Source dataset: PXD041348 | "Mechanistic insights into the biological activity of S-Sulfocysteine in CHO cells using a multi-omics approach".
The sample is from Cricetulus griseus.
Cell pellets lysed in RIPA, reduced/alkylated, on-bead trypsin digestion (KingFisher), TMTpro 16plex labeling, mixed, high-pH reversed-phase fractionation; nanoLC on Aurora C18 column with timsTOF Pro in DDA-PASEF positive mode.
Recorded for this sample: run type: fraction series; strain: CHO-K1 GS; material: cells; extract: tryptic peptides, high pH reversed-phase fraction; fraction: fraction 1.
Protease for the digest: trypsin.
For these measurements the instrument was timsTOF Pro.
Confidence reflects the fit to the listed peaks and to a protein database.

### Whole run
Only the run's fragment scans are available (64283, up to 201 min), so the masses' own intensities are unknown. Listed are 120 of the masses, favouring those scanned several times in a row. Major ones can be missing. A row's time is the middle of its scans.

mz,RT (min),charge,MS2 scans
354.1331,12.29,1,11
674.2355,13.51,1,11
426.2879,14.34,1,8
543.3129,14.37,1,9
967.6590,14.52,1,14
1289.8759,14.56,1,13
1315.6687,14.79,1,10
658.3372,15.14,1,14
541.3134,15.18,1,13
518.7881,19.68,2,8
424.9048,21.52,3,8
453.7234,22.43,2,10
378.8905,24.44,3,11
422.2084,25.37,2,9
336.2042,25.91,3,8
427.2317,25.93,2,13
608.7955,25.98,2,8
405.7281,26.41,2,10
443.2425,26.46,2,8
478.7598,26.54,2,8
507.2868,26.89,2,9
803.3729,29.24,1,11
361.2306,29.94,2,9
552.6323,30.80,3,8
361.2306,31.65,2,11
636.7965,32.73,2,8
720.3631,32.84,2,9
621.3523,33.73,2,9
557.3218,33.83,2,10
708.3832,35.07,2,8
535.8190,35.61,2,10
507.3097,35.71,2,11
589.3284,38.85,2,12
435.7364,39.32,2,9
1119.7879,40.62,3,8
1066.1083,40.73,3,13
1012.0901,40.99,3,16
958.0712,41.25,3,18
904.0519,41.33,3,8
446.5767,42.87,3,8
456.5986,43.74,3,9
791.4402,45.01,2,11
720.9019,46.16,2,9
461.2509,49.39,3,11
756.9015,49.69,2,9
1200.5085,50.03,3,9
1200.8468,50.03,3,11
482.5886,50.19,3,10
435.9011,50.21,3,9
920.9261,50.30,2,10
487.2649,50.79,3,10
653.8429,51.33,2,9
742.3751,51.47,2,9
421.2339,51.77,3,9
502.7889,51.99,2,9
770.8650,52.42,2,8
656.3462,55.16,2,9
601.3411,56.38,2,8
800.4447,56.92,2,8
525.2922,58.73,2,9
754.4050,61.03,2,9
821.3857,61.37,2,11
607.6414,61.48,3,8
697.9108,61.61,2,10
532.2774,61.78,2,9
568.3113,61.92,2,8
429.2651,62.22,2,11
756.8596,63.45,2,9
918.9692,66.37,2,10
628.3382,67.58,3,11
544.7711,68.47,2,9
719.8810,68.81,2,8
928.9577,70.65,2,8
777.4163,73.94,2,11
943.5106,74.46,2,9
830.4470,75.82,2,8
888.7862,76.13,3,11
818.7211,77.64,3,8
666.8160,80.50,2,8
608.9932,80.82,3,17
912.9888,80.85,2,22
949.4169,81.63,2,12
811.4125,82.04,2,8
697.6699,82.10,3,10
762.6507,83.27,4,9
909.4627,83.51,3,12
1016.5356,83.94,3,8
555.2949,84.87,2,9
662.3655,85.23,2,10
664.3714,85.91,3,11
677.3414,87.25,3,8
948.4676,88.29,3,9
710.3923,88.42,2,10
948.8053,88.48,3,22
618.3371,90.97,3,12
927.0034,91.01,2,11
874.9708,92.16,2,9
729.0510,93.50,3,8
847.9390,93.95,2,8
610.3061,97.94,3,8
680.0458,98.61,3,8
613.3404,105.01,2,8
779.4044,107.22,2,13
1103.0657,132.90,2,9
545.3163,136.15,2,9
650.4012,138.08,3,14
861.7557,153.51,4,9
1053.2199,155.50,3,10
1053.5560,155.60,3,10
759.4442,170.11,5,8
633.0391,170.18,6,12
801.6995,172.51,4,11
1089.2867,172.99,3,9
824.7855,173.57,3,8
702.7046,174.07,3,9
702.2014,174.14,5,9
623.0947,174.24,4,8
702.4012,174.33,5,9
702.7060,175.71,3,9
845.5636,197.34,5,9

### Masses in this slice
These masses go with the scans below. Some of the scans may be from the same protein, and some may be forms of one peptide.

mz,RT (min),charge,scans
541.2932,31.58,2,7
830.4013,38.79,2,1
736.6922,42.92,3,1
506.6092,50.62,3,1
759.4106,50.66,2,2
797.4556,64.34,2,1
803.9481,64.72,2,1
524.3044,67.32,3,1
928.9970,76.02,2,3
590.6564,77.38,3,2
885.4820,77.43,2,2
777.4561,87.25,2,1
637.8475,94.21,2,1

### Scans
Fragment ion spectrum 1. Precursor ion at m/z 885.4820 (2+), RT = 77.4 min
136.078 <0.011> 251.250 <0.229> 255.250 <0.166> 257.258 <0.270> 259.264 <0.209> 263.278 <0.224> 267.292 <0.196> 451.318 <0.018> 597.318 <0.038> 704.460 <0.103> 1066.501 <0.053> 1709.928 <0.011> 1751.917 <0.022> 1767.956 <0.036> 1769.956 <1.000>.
Peak identities:
136.078	Y immonium
451.318	y1
597.318	b2
704.460	y4
1066.501	b6
1769.956	precursor
Ranked matches:
- (+304.21)-YEPQEDPGVK(+304.21) (fairly confident)
From: Transaldolase (TALDO1, Q8VI73)

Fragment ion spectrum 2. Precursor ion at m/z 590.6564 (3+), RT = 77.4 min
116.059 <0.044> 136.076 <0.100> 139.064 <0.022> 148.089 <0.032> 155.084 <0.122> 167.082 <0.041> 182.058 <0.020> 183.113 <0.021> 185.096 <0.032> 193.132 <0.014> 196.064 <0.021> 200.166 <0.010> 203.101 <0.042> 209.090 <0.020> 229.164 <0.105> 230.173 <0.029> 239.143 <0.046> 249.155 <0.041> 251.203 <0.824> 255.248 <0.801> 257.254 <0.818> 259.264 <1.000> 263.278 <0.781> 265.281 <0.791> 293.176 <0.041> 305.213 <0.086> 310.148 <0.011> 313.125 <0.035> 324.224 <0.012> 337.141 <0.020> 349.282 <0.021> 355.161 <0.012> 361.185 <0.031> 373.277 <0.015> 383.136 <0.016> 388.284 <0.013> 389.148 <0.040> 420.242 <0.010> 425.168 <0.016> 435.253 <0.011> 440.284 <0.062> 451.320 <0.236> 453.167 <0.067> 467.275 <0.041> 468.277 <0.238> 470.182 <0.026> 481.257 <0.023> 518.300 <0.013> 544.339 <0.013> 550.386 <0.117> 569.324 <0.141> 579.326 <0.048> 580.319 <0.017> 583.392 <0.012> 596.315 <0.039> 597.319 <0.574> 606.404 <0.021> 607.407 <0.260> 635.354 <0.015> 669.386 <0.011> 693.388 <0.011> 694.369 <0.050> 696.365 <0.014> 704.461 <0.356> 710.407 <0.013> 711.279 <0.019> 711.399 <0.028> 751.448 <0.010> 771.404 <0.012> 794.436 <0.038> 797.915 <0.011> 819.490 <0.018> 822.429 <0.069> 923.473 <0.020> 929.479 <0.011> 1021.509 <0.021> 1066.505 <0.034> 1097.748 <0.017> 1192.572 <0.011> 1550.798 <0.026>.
Same neutral mass as scan 1, at another charge and at about the same time. Recurring here: that scan's b2, b6, y1 and y4.
Peak identities:
136.076	Y immonium
305.213	intact tag
355.161	EPQ internal
440.284	a1
451.320	y1
468.277	b1
550.386	y2
569.324	a2
597.319	b2
607.407	y3
694.369	b3
704.461	y4
794.436	a4
819.490	y5
822.429	b4
1066.505	b6
Ranked matches:
- (+304.21)-YEPQEDPGVK(+304.21) (confident)
From: Transaldolase (TALDO1, Q8VI73)

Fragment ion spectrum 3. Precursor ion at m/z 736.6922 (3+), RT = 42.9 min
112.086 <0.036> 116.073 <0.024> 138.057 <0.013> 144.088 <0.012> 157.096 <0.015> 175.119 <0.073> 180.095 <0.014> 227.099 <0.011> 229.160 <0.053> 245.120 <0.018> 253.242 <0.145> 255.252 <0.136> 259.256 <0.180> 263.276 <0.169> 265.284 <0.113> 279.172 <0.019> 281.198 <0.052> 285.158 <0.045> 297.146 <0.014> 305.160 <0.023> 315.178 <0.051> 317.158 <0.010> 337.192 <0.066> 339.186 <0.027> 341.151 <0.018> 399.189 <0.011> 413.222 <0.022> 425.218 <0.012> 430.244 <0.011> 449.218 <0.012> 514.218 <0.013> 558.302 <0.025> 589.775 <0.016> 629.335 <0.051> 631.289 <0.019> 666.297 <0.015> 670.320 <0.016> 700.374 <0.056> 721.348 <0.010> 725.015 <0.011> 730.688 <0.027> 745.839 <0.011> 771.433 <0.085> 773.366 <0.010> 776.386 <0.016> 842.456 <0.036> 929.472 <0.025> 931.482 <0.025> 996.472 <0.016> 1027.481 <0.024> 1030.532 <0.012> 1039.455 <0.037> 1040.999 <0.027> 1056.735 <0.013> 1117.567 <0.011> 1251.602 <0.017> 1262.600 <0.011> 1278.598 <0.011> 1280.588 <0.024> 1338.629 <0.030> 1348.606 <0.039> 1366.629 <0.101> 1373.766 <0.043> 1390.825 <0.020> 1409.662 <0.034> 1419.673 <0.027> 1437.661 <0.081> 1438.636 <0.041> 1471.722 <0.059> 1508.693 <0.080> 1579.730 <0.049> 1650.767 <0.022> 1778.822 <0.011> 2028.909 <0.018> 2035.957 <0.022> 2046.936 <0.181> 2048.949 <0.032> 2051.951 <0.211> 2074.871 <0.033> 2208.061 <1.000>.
Peak identities:
112.086	R-NH3 immonium
175.119	y1
245.120	y2-NH3
285.158	AAAA internal
315.178	y7++
413.222	y4-NH3
430.244	y4
558.302	y6
589.775	b7++
629.335	y7
631.289	b8-H2O++
700.374	y8
730.688	precursor-H2O+++
745.839	b11-H2O++
842.456	y10
929.472	y11
931.482	b5
1030.532	y12
1117.567	y13
1338.629	a9
1348.606	b9-H2O
1366.629	b9
1409.662	a10
1419.673	b10-H2O
1437.661	b10
1508.693	b11
1579.730	b12
1650.767	b13
1778.822	b15
2208.061	precursor
Ranked matches:
- (+304.21)-RPEDEC(+57.02)STSAAAAGAPASR (confident)
From: PRKC apoptosis WT1 regulator protein isoform X2 (Pawr, A0A8C2LVC2)

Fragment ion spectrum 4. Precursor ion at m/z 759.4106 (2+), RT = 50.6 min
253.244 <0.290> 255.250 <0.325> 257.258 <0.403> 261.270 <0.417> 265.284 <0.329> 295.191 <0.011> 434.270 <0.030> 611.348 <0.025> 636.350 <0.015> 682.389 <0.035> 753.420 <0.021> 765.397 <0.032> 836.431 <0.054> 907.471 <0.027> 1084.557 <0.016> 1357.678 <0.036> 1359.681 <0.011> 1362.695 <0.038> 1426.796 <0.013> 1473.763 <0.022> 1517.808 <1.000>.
Peak identities:
611.348	y2
636.350	b3
682.389	y3
753.420	y4
765.397	b4
836.431	b5
907.471	b6
1084.557	y7
1517.808	precursor
Ranked matches:
- (+304.21)-ETTEAAC(+57.02)K(+304.21) (fairly confident)
From: Glutathione S-transferase kappa 1 (LOC100750691, A0A8C2M7G3)

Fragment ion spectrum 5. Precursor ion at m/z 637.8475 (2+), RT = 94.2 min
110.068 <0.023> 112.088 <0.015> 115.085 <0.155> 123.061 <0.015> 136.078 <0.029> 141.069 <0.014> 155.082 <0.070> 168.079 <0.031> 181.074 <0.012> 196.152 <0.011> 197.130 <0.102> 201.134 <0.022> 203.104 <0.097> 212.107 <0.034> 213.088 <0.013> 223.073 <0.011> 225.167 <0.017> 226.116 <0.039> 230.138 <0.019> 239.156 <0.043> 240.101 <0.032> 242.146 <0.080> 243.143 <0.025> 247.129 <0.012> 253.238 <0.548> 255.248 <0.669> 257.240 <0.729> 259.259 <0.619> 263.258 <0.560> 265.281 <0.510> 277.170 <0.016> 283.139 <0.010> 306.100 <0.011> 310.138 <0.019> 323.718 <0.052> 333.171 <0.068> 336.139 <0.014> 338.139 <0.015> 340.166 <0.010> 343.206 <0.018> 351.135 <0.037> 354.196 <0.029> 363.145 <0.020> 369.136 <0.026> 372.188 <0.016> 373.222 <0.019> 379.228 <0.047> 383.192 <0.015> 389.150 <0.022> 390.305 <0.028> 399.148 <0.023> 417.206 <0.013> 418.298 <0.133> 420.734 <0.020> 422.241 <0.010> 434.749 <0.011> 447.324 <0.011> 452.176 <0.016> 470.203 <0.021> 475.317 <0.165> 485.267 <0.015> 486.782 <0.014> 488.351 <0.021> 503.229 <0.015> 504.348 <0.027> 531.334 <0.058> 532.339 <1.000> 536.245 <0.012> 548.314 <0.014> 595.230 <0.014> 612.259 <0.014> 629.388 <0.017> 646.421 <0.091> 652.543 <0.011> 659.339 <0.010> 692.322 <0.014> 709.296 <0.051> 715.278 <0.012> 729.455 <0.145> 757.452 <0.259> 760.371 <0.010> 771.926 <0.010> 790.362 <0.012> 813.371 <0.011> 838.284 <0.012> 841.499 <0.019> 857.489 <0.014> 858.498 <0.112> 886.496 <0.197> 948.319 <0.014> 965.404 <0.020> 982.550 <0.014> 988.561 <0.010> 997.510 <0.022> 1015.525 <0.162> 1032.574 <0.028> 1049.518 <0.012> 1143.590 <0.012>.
Peak identities:
283.139	GPQ internal
390.305	a1
418.298	b1
447.324	a2
475.317	b2
504.348	a3
532.339	b3
612.259	PQEEQ internal
629.388	b4
729.455	a5
757.452	b5
858.498	a6
886.496	b6
997.510	b7-H2O
1015.525	b7
1143.590	b8
Ranked matches:
- (+304.21)-LGGPQEEQI (confident)
From: Transaldolase (TALDO1, Q8VI73)

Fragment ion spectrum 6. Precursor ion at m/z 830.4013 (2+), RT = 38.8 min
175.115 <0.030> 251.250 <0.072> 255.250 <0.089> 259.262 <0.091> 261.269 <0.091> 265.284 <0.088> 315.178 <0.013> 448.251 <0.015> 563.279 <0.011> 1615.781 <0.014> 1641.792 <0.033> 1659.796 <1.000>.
Peak identities:
448.251	y4
563.279	y5
1659.796	precursor
Ranked matches:
- (+304.21)-STTTASEDDVSSR (tentative)
From: PRKC apoptosis WT1 regulator protein isoform X2 (Pawr, A0A8C2LVC2), if the peptide is right

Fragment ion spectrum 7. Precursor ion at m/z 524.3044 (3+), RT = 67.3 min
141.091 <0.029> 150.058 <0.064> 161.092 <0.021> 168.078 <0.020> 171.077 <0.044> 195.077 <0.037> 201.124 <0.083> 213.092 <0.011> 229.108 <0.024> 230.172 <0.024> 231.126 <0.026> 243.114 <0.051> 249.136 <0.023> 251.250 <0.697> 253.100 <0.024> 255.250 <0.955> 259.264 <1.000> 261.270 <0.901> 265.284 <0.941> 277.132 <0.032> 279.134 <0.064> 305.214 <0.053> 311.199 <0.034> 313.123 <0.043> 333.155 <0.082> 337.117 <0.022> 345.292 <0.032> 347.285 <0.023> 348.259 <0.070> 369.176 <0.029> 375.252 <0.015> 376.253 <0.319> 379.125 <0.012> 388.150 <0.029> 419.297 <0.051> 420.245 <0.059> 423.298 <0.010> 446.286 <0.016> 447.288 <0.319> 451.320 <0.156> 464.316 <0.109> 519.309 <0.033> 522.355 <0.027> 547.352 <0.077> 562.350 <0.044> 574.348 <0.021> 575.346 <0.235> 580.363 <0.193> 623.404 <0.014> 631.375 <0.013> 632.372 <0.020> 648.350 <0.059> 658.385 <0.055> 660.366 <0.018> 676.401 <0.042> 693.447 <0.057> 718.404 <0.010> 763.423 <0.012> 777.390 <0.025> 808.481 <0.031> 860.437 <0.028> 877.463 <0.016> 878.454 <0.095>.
Peak identities:
305.214	intact tag
348.259	a1
376.253	b1
419.297	a2
447.288	b2
451.320	y1
547.352	a3
562.350	y2-H2O
575.346	b3
580.363	y2
658.385	b4-H2O
676.401	b4
693.447	y3
763.423	b5
808.481	y4
860.437	b6-H2O
878.454	b6
Ranked matches:
- (+304.21)-AAQTSDLEK(+304.21) (confident)
From: a variant or close relative of Transaldolase (TALDO1, Q8VI73)

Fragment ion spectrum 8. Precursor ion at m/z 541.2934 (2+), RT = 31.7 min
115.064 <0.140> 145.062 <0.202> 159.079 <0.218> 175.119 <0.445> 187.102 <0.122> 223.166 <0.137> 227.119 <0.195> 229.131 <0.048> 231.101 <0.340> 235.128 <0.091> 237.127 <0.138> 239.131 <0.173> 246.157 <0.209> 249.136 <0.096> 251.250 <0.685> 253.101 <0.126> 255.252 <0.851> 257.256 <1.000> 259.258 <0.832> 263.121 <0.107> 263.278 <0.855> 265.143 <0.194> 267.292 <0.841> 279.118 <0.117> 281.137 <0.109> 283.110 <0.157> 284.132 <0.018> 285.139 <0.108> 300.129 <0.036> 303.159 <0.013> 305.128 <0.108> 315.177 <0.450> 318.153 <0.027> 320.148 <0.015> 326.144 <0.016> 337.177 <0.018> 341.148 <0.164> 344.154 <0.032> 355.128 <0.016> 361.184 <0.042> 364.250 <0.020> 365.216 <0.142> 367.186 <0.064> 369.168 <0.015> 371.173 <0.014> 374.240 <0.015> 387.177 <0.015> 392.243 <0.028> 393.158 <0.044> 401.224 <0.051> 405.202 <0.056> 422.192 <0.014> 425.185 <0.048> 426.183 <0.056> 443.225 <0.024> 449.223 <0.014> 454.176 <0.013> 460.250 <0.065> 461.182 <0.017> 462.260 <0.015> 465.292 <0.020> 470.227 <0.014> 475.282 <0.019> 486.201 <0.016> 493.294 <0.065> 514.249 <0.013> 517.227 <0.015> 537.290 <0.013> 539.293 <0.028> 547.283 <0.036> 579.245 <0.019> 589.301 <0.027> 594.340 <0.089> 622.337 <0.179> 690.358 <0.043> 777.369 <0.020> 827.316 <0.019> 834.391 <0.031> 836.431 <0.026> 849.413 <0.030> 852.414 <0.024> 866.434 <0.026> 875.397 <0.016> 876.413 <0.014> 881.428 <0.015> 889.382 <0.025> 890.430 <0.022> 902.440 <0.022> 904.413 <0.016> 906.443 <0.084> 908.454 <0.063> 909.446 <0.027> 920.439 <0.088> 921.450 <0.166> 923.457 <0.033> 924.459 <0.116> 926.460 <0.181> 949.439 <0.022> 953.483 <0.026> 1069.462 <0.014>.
Peak identities:
175.119	y1
229.131	y2-NH3
246.157	y2
344.154	y3-NH3
361.184	y3
364.250	a1
392.243	b1
443.225	y4-NH3
460.250	y4
465.292	a2
475.282	b2-H2O
493.294	b2
589.301	y5
594.340	a3
622.337	b3
836.431	b5
Ranked matches:
- (+304.21)-STEVDAR (leaning)
From: Transaldolase (TALDO1, Q8VI73), if the peptide is right

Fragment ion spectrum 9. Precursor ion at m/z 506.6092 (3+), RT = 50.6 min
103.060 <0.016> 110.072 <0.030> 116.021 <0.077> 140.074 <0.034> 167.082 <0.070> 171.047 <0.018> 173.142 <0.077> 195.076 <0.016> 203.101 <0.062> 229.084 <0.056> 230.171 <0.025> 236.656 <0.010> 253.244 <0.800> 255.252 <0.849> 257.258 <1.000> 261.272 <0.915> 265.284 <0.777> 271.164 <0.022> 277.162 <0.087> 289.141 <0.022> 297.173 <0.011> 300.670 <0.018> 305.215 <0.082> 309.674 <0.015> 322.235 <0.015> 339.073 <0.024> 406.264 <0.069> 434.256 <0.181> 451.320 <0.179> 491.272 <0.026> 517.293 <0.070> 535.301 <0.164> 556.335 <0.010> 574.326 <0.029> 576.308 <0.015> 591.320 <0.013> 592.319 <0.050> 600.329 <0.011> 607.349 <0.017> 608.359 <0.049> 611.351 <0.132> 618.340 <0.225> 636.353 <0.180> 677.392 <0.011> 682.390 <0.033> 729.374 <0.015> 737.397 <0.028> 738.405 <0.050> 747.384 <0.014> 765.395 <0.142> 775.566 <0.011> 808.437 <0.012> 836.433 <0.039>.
The same neutral mass as scan 4, at another charge and at about the same time. The peaks in common include scan 4's b3, b4, b5, y2 and y3.
Peak identities:
305.215	intact tag
406.264	a1
434.256	b1
451.320	y1
517.293	b2-H2O
535.301	b2
608.359	a3
611.351	y2
618.340	b3-H2O
636.353	b3
682.390	y3
737.397	a4
747.384	b4-H2O
765.395	b4
808.437	a5
836.433	b5
Ranked matches:
- (+304.21)-ETTEAAC(+57.02)K(+304.21) (confident)
From: Glutathione S-transferase kappa 1 (LOC100750691, A0A8C2M7G3)

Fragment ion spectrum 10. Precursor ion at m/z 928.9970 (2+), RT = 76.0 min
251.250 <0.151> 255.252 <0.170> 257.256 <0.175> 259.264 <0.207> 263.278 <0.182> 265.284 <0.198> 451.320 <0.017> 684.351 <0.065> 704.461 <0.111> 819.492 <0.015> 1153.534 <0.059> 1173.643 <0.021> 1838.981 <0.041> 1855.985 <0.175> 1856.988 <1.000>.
Relative to scan 1, this peptide measures about 87.03 Da heavier. Shared peaks include scan 1's y1 and y4. Shifted by that mass: that scan's b2 to 684.351 (b3 here), b6 to 1153.534 (b7 here).
Peak identities:
451.320	y1
684.351	b3
704.461	y4
819.492	y5
1153.534	b7
1173.643	y8
1856.988	precursor
Ranked matches:
- (+304.21)-SYEPQEDPGVK(+304.21) (fairly confident)
From: Transaldolase (TALDO1, Q8VI73)

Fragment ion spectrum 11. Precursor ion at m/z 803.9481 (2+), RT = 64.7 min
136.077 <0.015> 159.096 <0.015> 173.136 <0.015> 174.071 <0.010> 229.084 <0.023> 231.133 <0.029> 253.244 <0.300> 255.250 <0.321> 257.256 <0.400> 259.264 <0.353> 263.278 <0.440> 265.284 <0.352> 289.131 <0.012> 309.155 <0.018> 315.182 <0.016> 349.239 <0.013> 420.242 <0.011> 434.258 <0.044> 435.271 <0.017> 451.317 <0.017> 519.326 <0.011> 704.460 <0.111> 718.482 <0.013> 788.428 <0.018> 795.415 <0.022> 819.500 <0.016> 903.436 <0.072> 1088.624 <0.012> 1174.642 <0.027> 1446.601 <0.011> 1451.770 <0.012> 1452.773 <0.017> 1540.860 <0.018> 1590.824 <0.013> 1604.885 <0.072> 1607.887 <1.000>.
Against scan 2, the neutral mass is about 163.07 Da lighter. Recurring here: that scan's y1, y4 and y5. Moved by the same mass: scan 2's b2 to 434.258 (b1 here), b6 to 903.436 (b5 here).
Peak identities:
434.258	b1
451.317	y1
704.460	y4
819.500	y5
903.436	b5
Ranked matches:
- (+304.21)-EPQEDPGVK(+304.21) (tentative)
From: Transaldolase (TALDO1, Q8VI73), if the peptide is right

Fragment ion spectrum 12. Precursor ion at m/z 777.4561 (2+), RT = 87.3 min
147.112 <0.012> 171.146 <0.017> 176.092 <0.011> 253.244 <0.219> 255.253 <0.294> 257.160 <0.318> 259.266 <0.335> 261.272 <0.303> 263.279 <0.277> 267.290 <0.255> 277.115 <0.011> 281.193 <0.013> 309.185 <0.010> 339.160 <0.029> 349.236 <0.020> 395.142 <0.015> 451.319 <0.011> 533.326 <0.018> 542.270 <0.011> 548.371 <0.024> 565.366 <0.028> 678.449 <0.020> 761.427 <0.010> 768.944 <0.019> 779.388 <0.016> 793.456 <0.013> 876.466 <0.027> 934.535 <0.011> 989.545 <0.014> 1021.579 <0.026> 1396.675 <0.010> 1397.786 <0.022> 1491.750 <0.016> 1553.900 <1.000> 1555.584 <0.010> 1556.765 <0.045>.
Peak identities:
451.319	y1
533.326	b2
565.366	y2
678.449	y3
761.427	b4
768.944	precursor-NH3++
876.466	b5
989.545	b6
1021.579	y6
1553.900	precursor
Ranked matches:
- (+304.21)-EVVEDINK(+304.21) (fairly confident)
From: BAG family molecular chaperone regulator 5 (Bag5, A0A9J7G020)

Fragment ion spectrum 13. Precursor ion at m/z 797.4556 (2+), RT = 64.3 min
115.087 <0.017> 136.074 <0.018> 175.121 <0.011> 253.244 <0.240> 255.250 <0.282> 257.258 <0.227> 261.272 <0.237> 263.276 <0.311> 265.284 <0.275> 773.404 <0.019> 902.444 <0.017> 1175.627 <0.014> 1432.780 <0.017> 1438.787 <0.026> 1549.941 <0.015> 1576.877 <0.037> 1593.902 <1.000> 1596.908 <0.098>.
Peak identities:
773.404	b5
902.444	b6
1593.902	precursor
Ranked matches:
- (+304.21)-GGPQEEQIK(+304.21) (tentative)
From: Transaldolase (TALDO1, Q8VI73), if the peptide is right

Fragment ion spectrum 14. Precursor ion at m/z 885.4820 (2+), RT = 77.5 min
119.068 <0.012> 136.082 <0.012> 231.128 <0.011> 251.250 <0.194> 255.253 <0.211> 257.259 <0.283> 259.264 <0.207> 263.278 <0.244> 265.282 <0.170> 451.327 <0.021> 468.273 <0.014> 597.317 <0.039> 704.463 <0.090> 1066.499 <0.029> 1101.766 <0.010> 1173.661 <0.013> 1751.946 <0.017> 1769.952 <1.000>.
Same precursor as scan 1 and at about the same time. Shared peaks include scan 1's b2, b6, y1 and y4.
Peak identities:
451.327	y1
468.273	b1
597.317	b2
704.463	y4
1066.499	b6
1173.661	y8
1769.952	precursor
Ranked matches:
- (+304.21)-YEPQEDPGVK(+304.21) (leaning)
From: Transaldolase (TALDO1, Q8VI73), if the peptide is right

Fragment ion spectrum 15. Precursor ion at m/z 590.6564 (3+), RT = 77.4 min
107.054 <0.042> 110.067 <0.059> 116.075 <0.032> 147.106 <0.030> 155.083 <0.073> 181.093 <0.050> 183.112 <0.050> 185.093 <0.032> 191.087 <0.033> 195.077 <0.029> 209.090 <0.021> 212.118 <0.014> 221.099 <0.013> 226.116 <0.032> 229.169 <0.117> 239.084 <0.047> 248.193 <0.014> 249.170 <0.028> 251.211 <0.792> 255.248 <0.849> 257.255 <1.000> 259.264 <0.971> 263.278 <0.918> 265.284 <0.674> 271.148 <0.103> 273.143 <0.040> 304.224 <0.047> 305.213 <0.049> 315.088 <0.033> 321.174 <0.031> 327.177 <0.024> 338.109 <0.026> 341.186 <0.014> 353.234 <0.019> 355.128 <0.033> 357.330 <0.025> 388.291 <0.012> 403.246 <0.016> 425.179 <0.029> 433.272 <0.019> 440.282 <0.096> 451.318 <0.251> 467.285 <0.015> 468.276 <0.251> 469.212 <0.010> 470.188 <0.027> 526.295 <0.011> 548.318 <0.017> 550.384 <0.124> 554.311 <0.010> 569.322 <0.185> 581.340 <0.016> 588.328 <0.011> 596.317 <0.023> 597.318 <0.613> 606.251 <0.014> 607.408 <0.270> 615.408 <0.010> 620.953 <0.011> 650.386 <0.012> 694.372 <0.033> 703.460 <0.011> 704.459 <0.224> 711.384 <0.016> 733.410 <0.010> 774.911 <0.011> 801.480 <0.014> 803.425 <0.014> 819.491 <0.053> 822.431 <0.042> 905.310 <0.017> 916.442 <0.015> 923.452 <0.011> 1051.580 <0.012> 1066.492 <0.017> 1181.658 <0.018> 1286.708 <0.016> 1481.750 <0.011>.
The same precursor as scan 2 and at about the same time. The peaks in common include that scan's b3, b4, b6, y1, y2, y3, y4 and y5.
Peak identities:
305.213	intact tag
440.282	a1
451.318	y1
468.276	b1
470.188	PQED internal
550.384	y2
569.322	a2
597.318	b2
607.408	y3
694.372	b3
704.459	y4
801.480	y5-H2O
819.491	y5
822.431	b4
1066.492	b6
Ranked matches:
- (+304.21)-YEPQEDPGVK(+304.21) (confident)
From: Transaldolase (TALDO1, Q8VI73)

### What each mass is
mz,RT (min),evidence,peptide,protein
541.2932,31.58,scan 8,(+304.21)-STEVDAR (uncertain),"TALDO1, if the peptide is right"
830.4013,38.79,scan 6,(+304.21)-STTTASEDDVSSR (uncertain),"Pawr, if the peptide is right"
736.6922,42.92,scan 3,(+304.21)-RPEDEC(+57.02)STSAAAAGAPASR,Pawr
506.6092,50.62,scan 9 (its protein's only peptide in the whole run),(+304.21)-ETTEAAC(+57.02)K(+304.21),Glutathione S-transferase kappa 1 (A0A8C2M7G3) (rests on one peptide)
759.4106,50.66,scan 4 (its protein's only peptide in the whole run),(+304.21)-ETTEAAC(+57.02)K(+304.21),Glutathione S-transferase kappa 1 (A0A8C2M7G3) (rests on one peptide)
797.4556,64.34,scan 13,(+304.21)-GGPQEEQIK(+304.21) (uncertain),"TALDO1, if the peptide is right"
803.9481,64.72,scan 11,(+304.21)-EPQEDPGVK(+304.21) (uncertain),"TALDO1, if the peptide is right"
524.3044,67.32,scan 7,(+304.21)-AAQTSDLEK(+304.21),a variant or close relative of TALDO1
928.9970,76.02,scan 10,(+304.21)-SYEPQEDPGVK(+304.21),TALDO1
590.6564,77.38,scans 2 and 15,(+304.21)-YEPQEDPGVK(+304.21),TALDO1
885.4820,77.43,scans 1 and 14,(+304.21)-YEPQEDPGVK(+304.21),TALDO1
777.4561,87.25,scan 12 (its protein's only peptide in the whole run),(+304.21)-EVVEDINK(+304.21),Bag5 (rests on one peptide)
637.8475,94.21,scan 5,(+304.21)-LGGPQEEQI,TALDO1

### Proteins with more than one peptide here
- Scans 1, 2, 5, 7, 10 and 15: 4 peptides of Transaldolase (TALDO1, Q8VI73) or of its close relatives. Scans 8, 11, 13 and 14 may belong here too.